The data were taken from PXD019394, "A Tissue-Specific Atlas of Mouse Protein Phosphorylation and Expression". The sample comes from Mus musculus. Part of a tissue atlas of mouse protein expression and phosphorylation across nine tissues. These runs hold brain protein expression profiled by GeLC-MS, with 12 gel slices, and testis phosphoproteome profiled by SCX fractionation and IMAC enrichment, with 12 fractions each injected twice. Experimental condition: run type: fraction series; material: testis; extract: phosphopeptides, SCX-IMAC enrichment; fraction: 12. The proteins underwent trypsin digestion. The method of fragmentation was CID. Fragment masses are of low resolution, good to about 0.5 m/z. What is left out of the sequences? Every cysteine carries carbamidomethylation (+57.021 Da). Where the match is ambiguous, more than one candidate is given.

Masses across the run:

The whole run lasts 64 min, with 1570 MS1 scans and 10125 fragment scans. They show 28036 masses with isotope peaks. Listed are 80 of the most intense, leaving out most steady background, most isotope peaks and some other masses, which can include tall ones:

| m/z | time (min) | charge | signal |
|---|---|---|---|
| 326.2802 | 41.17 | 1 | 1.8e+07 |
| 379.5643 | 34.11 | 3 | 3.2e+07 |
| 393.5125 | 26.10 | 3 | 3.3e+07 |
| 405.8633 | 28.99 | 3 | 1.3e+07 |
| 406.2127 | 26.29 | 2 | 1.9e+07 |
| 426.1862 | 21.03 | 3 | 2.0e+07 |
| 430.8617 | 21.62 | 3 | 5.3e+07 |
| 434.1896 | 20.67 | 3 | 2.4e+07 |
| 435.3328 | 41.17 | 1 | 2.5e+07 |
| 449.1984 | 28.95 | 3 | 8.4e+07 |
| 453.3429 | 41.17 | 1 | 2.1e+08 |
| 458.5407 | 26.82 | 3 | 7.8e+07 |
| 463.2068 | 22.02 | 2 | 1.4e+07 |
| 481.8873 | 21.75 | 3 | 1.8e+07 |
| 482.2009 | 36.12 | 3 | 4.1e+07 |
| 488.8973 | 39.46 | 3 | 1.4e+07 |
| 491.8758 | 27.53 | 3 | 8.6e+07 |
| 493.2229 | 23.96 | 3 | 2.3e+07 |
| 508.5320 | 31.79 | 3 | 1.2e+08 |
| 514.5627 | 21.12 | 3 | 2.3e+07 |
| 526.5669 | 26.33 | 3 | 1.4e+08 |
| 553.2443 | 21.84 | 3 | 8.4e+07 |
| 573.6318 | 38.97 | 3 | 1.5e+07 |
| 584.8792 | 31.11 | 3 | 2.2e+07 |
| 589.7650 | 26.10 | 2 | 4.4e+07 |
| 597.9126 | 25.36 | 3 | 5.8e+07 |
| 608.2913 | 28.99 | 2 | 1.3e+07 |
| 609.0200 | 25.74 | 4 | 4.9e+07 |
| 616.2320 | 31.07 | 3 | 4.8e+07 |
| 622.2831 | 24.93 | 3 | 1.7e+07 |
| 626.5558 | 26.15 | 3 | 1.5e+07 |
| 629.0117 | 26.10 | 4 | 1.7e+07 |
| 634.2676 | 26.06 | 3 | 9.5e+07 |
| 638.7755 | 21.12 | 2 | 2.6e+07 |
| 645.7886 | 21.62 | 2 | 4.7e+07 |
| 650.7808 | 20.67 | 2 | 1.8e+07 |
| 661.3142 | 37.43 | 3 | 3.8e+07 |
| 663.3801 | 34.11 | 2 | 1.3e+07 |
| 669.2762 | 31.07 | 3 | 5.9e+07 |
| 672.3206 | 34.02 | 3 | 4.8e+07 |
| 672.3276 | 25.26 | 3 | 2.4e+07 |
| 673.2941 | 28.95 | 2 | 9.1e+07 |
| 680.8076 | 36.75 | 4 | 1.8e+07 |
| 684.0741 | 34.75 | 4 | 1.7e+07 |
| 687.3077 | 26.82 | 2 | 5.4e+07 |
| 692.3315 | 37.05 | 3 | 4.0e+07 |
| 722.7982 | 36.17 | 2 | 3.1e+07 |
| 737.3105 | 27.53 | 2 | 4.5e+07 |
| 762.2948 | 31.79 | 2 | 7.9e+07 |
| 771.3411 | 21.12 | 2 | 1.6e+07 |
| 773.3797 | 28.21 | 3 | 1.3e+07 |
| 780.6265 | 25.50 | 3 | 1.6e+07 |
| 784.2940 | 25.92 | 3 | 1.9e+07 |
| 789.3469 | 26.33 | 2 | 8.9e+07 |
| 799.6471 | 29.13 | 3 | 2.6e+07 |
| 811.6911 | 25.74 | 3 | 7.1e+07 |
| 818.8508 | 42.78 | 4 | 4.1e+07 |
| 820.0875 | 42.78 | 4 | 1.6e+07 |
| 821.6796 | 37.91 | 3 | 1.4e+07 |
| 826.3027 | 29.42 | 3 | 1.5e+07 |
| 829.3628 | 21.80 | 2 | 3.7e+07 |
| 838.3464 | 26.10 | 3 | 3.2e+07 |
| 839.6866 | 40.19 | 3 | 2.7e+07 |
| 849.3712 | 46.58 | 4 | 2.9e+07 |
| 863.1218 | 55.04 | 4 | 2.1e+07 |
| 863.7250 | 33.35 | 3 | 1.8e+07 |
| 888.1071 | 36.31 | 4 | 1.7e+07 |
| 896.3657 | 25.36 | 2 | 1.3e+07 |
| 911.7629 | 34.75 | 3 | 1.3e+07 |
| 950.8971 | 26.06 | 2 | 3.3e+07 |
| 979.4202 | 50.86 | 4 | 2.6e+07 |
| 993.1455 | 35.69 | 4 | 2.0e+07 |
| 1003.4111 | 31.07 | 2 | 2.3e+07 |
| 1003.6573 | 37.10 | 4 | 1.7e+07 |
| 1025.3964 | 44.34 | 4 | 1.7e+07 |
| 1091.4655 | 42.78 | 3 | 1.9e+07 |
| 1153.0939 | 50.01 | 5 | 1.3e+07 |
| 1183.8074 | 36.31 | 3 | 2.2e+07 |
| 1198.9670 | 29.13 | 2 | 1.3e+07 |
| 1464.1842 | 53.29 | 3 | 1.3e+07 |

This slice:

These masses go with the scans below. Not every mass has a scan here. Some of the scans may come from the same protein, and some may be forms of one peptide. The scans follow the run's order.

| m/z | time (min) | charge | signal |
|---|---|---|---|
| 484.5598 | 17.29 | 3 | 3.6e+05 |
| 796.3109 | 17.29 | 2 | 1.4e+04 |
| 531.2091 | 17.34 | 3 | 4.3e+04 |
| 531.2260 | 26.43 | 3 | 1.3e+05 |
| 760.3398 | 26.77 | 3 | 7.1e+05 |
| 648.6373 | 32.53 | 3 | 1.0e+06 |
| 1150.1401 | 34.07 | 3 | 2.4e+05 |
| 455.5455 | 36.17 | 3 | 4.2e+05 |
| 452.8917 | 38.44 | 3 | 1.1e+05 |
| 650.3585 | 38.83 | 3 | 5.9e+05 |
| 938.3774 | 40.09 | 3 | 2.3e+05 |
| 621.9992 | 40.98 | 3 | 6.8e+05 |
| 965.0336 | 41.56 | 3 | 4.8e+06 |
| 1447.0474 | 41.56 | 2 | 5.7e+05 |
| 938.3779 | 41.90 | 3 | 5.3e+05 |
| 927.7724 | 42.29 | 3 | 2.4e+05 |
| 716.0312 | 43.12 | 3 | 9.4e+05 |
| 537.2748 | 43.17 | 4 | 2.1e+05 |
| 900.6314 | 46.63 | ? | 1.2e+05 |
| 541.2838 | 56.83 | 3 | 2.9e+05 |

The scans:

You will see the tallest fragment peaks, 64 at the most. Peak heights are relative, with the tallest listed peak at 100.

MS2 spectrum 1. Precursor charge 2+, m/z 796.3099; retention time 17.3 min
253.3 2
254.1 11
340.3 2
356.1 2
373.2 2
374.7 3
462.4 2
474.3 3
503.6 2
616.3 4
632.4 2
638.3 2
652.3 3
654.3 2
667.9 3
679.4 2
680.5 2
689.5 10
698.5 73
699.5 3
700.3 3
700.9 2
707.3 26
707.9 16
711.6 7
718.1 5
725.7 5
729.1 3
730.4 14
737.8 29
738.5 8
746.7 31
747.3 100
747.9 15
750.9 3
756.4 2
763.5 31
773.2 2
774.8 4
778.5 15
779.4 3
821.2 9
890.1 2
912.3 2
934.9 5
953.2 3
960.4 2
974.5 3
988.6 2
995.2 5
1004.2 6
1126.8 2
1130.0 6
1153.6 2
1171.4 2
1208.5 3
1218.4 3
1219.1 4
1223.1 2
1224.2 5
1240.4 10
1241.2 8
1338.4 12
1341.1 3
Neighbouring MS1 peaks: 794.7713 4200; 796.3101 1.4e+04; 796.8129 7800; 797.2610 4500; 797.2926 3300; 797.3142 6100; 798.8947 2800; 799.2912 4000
Ranking:
1) RPS(ph)S(ph)GGEEEEKAR, 98%
Peak identities: precursor-H3PO4++ (747.3) | y11 (1338.4) | b2 (254.1) | y11-H3PO4 (1240.4) | y11-H3PO4 isotope (1241.2) | y8++ (474.3) | b10 (1218.4) | b8 (960.4) | y10 (1171.4) | y5 (632.4)

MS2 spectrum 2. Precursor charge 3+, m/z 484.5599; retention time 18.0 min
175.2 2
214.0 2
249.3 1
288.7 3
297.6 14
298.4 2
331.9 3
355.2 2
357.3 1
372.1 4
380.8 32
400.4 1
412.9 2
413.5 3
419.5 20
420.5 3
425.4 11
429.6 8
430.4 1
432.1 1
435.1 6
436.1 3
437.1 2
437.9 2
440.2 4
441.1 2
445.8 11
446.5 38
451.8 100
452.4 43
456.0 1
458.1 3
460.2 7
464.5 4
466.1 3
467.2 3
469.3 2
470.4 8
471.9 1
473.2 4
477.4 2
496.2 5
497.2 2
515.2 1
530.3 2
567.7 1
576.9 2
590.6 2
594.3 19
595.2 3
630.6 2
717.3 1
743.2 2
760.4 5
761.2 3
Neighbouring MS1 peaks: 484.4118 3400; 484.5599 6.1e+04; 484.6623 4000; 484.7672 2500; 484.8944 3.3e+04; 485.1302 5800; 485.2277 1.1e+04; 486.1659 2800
Ranking: unassigned

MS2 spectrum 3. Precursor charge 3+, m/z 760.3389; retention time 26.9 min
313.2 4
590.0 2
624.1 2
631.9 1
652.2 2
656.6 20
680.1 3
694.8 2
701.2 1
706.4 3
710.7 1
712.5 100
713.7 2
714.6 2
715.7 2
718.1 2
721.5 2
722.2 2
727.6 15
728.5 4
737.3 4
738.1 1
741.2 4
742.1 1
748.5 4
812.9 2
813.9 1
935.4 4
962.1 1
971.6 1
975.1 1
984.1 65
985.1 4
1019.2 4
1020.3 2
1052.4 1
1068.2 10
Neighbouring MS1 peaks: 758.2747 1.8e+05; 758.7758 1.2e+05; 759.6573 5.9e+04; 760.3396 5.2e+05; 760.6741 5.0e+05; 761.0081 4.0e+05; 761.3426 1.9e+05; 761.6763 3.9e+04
Ranking:
1) GSPAPSSASSSASDLSRS(ph)PAHSR, 40%
2) GSPAPSSASSSASDLSRSPAHS(ph)R, 15%
3) GSPAPSSASSSASDLS(ph)RSPAHSR, 5%
4) GSPAPSSASS(ph)SASDLSRSPAHSR, 5%
5) none of these, 35%
Peak identities (first sequence): y21+++ (712.5) | y19++ (984.1) | y19+++ (656.6) | precursor-H3PO4+++ (727.6) | y21++ (1068.2) | b4 (313.2) | y21-H3PO4++ (1019.2)

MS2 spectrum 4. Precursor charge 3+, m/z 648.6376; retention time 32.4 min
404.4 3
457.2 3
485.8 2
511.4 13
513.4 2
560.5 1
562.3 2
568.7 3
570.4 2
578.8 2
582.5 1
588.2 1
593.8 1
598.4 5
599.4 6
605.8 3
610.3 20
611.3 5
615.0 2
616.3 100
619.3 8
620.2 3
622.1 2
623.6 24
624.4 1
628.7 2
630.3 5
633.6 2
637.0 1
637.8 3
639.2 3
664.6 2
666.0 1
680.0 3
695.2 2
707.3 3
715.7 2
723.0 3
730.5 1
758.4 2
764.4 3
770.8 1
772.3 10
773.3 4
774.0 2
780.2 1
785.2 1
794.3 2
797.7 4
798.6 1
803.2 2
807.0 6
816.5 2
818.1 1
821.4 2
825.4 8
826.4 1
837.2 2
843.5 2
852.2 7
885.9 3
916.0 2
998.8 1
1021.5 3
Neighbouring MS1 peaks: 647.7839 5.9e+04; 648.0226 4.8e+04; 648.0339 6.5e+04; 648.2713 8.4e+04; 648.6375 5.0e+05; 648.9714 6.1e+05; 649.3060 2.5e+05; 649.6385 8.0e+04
Ranking:
1) (ac)-AGACGKPHMS(ph)PASLPGKR, 80%
2) (ac)-AGACGKPHMSPAS(ph)LPGKR, 10%
Peak identities (first sequence): precursor-H3PO4+++ (616.3) | b10-H3PO4++ (511.4) | b16-H3PO4++ or y14++ (772.3) | y8 (825.4) | y12-H3PO4++ (630.3) | y4 (457.2) | y14-H3PO4++ (723.0) | b10-H3PO4 (1021.5) | y17++ (916.0) | y8 isotope (826.4)

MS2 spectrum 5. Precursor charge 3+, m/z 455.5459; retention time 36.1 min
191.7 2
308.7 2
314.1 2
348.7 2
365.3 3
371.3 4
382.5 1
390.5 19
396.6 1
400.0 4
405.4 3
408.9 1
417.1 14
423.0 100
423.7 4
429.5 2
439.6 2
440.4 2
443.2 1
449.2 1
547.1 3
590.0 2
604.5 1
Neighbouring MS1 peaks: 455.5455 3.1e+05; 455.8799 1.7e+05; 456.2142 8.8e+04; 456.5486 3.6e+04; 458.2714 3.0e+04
Ranking:
1) RRS(ph)FSIS(ph)PVR, 75%
2) RRSFS(ph)IS(ph)PVR, 15%
3) RRS(ph)FS(ph)ISPVR, 10%
Peak identities (first sequence): precursor-H3PO4+++ (423.0) | y3 (371.3) | b6-H2O++ (405.4) | b9-H3PO4++ (547.1) | b6-H3PO4++ (365.3) | b5-H2O++ (348.7) | y4-H3PO4 (440.4) | b4++ (314.1)

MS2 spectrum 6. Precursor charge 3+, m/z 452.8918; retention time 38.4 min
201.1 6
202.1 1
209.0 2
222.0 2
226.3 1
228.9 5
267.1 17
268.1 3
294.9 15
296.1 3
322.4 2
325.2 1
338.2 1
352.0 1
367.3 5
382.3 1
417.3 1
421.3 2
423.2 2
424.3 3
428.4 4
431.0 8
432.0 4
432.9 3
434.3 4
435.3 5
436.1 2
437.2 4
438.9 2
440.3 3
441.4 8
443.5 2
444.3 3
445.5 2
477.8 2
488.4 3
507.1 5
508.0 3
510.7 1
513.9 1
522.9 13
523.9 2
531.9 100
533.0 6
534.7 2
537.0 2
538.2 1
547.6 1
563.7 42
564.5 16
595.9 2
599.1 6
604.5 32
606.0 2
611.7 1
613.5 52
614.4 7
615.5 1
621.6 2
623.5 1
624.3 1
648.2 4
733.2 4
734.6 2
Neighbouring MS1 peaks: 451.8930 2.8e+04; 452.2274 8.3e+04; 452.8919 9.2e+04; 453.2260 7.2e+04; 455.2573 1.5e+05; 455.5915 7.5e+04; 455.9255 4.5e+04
Ranking:
1) MYSIEPADRFK, 65%
2) none of these, 35%
Peak identities: y9++ (531.9) | y10++ (613.5) | y10-H2O++ (604.5) | a2 (267.1) | b2 (294.9) | y9-H2O++ (522.9) | y6++ (367.3) | y8++ (488.4) | b10++ (606.0)

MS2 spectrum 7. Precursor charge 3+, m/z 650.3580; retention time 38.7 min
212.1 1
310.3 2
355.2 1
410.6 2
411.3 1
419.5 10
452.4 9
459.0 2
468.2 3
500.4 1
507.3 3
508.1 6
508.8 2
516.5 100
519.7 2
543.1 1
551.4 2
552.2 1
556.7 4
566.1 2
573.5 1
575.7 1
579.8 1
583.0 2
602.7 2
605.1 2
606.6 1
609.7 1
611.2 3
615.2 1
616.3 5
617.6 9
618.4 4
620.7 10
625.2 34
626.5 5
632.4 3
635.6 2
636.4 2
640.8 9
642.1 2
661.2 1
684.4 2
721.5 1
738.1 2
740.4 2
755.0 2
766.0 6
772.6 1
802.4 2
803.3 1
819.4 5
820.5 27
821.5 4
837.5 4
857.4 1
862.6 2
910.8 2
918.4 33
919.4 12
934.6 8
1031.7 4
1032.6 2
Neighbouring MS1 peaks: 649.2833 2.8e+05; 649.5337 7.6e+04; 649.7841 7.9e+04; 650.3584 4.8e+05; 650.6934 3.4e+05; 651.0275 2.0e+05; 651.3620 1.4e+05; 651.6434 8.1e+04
Ranking:
1) KT(ph)PELGIVPPPPTARPAK, 90%
Peak identities: y10++ (516.5) | b8 (918.4) | b8 isotope (919.4) | y8++ (419.5) | precursor-H3PO4+++ (617.6) | y9 (934.6) | b7 (819.4) | y10 (1031.7) | y8 (837.5) | y9++ (468.2) | y7 (740.4) | y17++ (910.8) | y10 isotope (1032.6)

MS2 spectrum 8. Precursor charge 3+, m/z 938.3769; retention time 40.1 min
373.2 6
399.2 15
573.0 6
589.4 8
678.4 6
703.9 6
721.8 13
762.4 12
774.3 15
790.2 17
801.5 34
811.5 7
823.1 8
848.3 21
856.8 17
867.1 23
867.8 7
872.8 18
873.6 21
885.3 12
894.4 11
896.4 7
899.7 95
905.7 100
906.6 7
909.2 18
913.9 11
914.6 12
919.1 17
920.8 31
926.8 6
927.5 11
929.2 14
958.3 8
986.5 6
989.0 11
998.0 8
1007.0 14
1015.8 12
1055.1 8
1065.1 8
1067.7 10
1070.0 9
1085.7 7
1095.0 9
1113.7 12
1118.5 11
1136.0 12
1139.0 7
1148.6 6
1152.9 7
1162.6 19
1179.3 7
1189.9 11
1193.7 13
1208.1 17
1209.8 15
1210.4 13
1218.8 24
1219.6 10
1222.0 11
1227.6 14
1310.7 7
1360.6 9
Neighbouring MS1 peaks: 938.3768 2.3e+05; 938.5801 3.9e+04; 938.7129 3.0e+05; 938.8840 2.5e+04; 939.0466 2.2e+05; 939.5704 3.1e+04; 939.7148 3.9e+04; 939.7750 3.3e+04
Ranking:
1) NRKPDYSS(ph)S(ph)EEELDDSPDVLDSR, 30%
2) NRKPDYS(ph)SS(ph)EEELDDSPDVLDSR, 25%
3) NRKPDYS(ph)S(ph)SEEELDDSPDVLDSR, 25%
4) none of these, 20%
Peak identities (first sequence): precursor-H3PO4+++ (905.7) | y7 (801.5) | b13++ (848.3) | b19++ (1162.6) | y20++ (1208.1) | b14-H3PO4++ (856.8) | b3 (399.2) | b6 (774.3) | b21-H3PO4++ (1227.6) | b16++ (1007.0) | b15-H3PO4++ (914.6) | b19-H3PO4++ (1113.7) | y10 (1118.5) | y12 (1360.6) | y5 (589.4) | b16-H2O++ (998.0) | b16-H3PO4++ (958.3) | y22-H3PO4+++ (867.8) | y9-NH3 (986.5) | b11-H3PO4++ (678.4)

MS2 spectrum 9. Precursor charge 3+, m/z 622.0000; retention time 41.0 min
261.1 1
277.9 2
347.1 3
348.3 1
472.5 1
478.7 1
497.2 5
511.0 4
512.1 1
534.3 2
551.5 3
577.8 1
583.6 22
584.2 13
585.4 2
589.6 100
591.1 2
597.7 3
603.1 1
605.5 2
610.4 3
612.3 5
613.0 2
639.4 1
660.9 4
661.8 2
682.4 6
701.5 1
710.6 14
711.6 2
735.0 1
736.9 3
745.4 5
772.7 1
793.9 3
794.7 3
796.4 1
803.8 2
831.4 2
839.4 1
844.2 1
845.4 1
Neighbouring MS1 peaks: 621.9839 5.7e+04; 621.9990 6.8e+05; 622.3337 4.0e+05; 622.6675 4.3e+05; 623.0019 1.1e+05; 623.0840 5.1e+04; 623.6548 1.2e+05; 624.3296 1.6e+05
Ranking:
1) NYS(ph)VGSRPLKPLSPLR, 99%
Peak identities: precursor-H3PO4+++ (589.6) | y13++ (710.6) | b5-NH3 or y15+++ (584.2) | y6 (682.4) | y12++ (660.9) | y9++ (511.0) | b3-H3PO4 (347.1) | y14++ (793.9)

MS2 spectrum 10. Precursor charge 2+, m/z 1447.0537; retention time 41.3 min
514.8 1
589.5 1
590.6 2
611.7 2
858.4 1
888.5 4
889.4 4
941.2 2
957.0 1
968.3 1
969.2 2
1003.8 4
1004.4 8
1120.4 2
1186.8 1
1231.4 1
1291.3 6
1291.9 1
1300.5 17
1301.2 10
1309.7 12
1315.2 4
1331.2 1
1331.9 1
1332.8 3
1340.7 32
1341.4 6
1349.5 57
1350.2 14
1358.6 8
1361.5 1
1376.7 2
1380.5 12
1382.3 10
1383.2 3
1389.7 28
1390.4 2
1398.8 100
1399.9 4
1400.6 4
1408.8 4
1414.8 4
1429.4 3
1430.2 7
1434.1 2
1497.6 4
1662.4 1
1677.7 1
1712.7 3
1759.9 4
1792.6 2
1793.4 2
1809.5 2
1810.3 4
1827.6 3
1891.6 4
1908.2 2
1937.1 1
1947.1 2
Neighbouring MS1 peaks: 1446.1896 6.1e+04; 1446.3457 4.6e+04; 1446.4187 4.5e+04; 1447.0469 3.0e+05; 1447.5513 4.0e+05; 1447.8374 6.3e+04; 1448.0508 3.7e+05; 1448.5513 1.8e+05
Ranking:
1) NRKPDYS(ph)SS(ph)EEELDDS(ph)PDVLDSR, 15%
2) NRKPDYS(ph)S(ph)SEEELDDS(ph)PDVLDSR, 15%
3) NRKPDYS(ph)S(ph)S(ph)EEELDDSPDVLDSR, 10%
4) NRKPDYSS(ph)S(ph)EEELDDS(ph)PDVLDSR, 10%
5) none of these, 50%
Peak identities (first sequence): y22-H3PO4++ (1340.7) | b15-H3PO4 (1827.6) | b14-H3PO4 (1712.7) | b14-H2O (1792.6) | b14-H2O isotope (1793.4)

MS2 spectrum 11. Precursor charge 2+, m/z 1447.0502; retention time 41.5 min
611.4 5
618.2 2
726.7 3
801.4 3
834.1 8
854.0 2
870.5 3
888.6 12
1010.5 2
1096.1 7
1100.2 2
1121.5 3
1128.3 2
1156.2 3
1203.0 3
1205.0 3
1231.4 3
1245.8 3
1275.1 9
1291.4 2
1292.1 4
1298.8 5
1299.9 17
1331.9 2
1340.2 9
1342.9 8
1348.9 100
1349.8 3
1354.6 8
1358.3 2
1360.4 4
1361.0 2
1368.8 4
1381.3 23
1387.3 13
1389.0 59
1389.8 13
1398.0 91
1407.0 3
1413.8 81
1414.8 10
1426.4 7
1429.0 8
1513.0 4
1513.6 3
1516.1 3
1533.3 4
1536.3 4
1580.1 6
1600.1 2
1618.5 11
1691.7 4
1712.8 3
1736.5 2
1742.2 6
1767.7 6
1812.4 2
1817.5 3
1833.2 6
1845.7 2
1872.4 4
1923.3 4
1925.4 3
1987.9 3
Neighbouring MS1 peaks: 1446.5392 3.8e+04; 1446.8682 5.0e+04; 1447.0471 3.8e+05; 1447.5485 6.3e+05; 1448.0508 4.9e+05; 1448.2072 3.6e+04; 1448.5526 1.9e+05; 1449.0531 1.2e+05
Ranking:
1) NRKPDYS(ph)S(ph)S(ph)EEELDDSPDVLDSR, 20%
2) NRKPDY(ph)SS(ph)S(ph)EEELDDSPDVLDSR, 10%
3) NRKPDYS(ph)S(ph)SEEELDDS(ph)PDVLDSR, 5%
4) NRKPDY(ph)S(ph)SS(ph)EEELDDSPDVLDSR, 5%
5) none of these, 60%
Peak identities (first sequence): precursor-H3PO4++ (1398.0) | y22-H2O++ (1381.3) | b10-NH3 (1387.3) | y8 or b13++ (888.6) | y14 (1618.5) | b9 (1275.1) | y15-H2O (1767.7) | b5 (611.4) | b14-H2O (1872.4) | b11 (1533.3) | y8-H2O (870.5) | y7 (801.4) | y11 (1231.4) | b8-H3PO4 (1010.5)

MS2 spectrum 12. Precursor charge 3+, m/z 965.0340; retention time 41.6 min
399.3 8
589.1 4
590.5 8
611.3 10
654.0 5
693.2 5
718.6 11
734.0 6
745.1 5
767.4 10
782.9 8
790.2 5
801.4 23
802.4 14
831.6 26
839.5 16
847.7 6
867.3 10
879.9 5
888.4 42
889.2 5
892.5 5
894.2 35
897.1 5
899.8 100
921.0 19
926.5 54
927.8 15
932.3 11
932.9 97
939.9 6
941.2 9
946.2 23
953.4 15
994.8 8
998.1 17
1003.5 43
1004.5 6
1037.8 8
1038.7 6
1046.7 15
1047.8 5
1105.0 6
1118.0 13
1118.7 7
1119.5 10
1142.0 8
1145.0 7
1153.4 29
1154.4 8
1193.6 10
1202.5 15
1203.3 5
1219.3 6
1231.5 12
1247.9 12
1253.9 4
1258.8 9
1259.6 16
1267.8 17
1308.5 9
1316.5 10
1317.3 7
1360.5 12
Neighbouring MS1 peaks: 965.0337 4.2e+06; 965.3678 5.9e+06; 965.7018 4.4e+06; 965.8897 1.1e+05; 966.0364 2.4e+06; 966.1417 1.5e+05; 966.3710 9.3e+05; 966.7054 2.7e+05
Ranking:
1) NRKPDYS(ph)S(ph)S(ph)EEELDDSPDVLDSR, 70%
2) NRKPDY(ph)SS(ph)S(ph)EEELDDSPDVLDSR, 15%
3) NRKPDY(ph)S(ph)SS(ph)EEELDDSPDVLDSR, 5%
4) NRKPDY(ph)S(ph)S(ph)SEEELDDSPDVLDSR, 5%
Peak identities (first sequence): y9 or b15++ (1003.5) | y8 (888.4) | b19-H3PO4++ or b18++ (1153.4) | b12++ (831.6) | y7 (801.4) | b14++ (946.2) | b16-H3PO4++ (998.1) | b16++ (1046.7) | y16-H3PO4++ (927.8) | b19++ (1202.5) | y7 isotope (802.4) | y12 or b22++ (1360.5) | y20++ (1247.9) | y11 (1231.5) | b21++ (1316.5) | b11++ (767.4) | b5 (611.3) | b19-H2O++ (1193.6) | b7 (941.2) | b20++ (1258.8) | y18++ (1142.0) | b15-NH3++ or b15-H2O++ (994.8) | b3 (399.3) | b16-H2O++ (1037.8) | b12-H3PO4++ (782.9) | b14-H3PO4++ (897.1) | y13++ (745.1) | y8 isotope (889.2) | b9-H3PO4++ (589.1)

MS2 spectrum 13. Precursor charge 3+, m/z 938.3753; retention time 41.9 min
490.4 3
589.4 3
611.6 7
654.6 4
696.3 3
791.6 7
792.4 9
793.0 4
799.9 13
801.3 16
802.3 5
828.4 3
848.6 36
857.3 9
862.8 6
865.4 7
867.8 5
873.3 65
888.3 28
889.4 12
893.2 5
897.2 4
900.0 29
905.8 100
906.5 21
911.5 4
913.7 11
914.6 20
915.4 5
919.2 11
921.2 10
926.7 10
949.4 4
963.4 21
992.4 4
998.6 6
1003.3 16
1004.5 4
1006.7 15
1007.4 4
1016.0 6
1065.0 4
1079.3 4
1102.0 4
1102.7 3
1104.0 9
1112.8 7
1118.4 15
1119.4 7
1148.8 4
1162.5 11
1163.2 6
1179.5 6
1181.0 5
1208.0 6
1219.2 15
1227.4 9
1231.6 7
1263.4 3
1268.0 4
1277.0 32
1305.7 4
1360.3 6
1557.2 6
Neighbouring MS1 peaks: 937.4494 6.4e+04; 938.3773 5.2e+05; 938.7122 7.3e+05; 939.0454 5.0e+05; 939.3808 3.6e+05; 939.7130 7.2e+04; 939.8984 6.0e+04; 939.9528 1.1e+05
Ranking:
1) NRKPDYSS(ph)S(ph)EEELDDSPDVLDSR, 30%
2) NRKPDYS(ph)SS(ph)EEELDDSPDVLDSR, 30%
3) NRKPDYS(ph)S(ph)SEEELDDSPDVLDSR, 20%
4) NRKPDY(ph)SSS(ph)EEELDDSPDVLDSR, 10%
Peak identities (first sequence): precursor-H3PO4+++ (905.8) | b13++ or y21+++ (848.6) | b21++ (1277.0) | y8 (888.3) | b15++ (963.4) | b15-H3PO4++ (914.6) | y9 (1003.3) | y7 (801.3) | b20++ (1219.2) | b16++ or b17-H3PO4++ (1006.7) | y10 (1118.4) | y8 isotope (889.4) | b19++ (1162.5) | b21-H3PO4++ (1227.4) | b14-H3PO4++ (857.3) | b18-H2O++ (1104.0) | y10 isotope (1119.4) | b18++ (1112.8) | b12++ (791.6) | y11 (1231.6) | y20++ (1208.0) | y7 isotope (802.3) | y15++ (893.2) | y18++ (1102.0) | y9 isotope (1004.5)

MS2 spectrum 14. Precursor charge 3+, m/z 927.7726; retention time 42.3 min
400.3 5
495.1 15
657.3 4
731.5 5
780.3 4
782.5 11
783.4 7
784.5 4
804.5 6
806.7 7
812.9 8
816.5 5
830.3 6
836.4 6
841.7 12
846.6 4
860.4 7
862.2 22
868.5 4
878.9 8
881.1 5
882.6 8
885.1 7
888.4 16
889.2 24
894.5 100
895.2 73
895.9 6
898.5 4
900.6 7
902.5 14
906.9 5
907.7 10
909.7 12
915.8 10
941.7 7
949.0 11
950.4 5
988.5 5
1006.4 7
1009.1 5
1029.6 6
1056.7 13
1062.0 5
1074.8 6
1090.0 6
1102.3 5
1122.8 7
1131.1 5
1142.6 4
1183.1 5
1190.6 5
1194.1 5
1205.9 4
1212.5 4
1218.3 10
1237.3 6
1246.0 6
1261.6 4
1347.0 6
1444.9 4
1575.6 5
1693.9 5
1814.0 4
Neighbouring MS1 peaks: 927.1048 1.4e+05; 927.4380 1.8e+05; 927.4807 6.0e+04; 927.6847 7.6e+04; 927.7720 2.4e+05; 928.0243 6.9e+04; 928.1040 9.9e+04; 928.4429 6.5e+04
Ranking:
1) SGISHSVTSDMQTIEQES(ph)PTLAKPR with an M+2 precursor, 65%
2) none of these, 35%
Peak identities: precursor-H3PO4+++ (894.5) | y18++ (1056.7) | y22+++ (841.7) | y7 (782.5) | b17++ (915.8) | y21++ (1218.3) | y7 isotope (783.4) | y24++ (1347.0) | b11 (1102.3) | b18-H3PO4++ (950.4) | b22++ (1190.6) | y3 (400.3) | y22++ (1261.6) | b23-H3PO4++ (1205.9)

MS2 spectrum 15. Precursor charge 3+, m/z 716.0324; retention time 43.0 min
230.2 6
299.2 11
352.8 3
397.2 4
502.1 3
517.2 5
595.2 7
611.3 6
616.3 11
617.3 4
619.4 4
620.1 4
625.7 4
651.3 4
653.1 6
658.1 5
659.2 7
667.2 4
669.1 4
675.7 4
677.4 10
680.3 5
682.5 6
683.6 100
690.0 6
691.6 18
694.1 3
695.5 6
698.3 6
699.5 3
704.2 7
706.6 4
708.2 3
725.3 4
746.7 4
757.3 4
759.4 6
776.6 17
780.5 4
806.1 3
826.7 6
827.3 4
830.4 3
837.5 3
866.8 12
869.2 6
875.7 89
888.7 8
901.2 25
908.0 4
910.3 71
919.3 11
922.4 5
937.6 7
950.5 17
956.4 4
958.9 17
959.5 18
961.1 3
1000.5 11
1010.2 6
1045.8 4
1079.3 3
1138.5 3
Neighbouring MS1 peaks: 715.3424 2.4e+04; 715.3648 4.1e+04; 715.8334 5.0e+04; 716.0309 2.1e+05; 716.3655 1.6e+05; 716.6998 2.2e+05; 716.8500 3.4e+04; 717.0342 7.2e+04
Ranking:
1) TKS(ph)PTPESSTIASYVTLRK, 98%
Peak identities: precursor-H3PO4+++ (683.6) | y16++ (875.7) | y17-H3PO4++ (910.3) | y17++ (958.9) | y14++ (776.6) | y7 or y16-H2O++ (866.8) | b3-H3PO4 (299.2) | y5 (616.3) | b18++ (1000.5) | y8 (937.6) | b5 (595.2) | b2 (230.2) | y5 isotope (617.3) | b3 (397.2) | y11++ (620.1)

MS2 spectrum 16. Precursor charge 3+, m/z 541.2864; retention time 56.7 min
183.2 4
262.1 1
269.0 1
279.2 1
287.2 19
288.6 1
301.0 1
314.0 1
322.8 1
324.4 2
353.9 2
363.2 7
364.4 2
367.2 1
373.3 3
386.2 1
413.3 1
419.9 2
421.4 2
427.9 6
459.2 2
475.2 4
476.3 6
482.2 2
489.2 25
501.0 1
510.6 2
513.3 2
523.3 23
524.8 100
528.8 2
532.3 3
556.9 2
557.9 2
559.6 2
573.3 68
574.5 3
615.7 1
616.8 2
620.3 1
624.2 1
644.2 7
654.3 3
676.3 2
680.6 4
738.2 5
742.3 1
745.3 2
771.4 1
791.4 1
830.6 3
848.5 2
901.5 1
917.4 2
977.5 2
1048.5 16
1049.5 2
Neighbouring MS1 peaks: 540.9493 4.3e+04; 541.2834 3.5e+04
Ranking:
1) HINSAFMTFVVLDK, 65%
2) none of these, 35%
Peak identities: b9++ (524.8) | y5 (573.3) | b5 (523.3) | y5++ (287.2) | b13++ (738.2) | b3++ (183.2) | y5 isotope (574.5)

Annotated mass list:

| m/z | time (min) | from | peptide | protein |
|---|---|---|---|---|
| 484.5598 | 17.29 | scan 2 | unlabelled | - |
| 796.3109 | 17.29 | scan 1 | RPS(ph)S(ph)GGEEEEKAR | Ccar2 |
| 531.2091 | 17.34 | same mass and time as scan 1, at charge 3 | RPS(ph)S(ph)GGEEEEKAR | Ccar2 |
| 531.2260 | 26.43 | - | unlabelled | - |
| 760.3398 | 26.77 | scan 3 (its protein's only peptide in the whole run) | GSPAPSSASSSASDLSRS(ph)PAHSR (only a guess) | Gps1, if the peptide is right (rests on one peptide) |
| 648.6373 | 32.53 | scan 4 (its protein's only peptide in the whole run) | (ac)-AGACGKPHMS(ph)PASLPGKR (site uncertain) | Bop1 (rests on one peptide) |
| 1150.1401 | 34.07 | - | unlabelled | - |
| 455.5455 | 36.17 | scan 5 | RRS(ph)FSIS(ph)PVR (site uncertain) | Son |
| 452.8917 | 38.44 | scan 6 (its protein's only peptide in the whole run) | MYSIEPADRFK (uncertain) | Uba6, if the peptide is right (rests on one peptide) |
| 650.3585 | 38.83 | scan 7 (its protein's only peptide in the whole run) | KT(ph)PELGIVPPPPTARPAK | Dennd1a (rests on one peptide) |
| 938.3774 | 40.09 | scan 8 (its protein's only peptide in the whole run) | NRKPDYSS(ph)S(ph)EEELDDSPDVLDSR (site uncertain) | Bod1l (rests on one peptide) |
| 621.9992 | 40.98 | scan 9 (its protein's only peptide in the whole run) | NYS(ph)VGSRPLKPLSPLR | Pfkfb2 (rests on one peptide) |
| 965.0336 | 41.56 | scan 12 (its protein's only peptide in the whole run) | NRKPDYS(ph)S(ph)S(ph)EEELDDSPDVLDSR (site uncertain) | Bod1l (rests on one peptide) |
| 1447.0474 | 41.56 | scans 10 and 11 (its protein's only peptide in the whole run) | NRKPDYS(ph)S(ph)S(ph)EEELDDSPDVLDSR (only a guess) | Bod1l, if the peptide is right (rests on one peptide) |
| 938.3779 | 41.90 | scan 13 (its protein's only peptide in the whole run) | NRKPDYSS(ph)S(ph)EEELDDSPDVLDSR (site uncertain) | Bod1l (rests on one peptide) |
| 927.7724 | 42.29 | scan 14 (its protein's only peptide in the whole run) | SGISHSVTSDMQTIEQES(ph)PTLAKPR with an M+2 precursor (uncertain) | Arfgap3, if the peptide is right (rests on one peptide) |
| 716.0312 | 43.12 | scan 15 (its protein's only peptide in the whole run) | TKS(ph)PTPESSTIASYVTLRK | Plekha5 (rests on one peptide) |
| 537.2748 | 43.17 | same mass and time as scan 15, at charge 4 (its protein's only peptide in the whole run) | TKS(ph)PTPESSTIASYVTLRK | Plekha5 (rests on one peptide) |
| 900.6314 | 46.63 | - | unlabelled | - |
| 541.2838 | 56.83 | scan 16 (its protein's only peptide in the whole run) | HINSAFMTFVVLDK (uncertain) | Acot11, if the peptide is right (rests on one peptide) |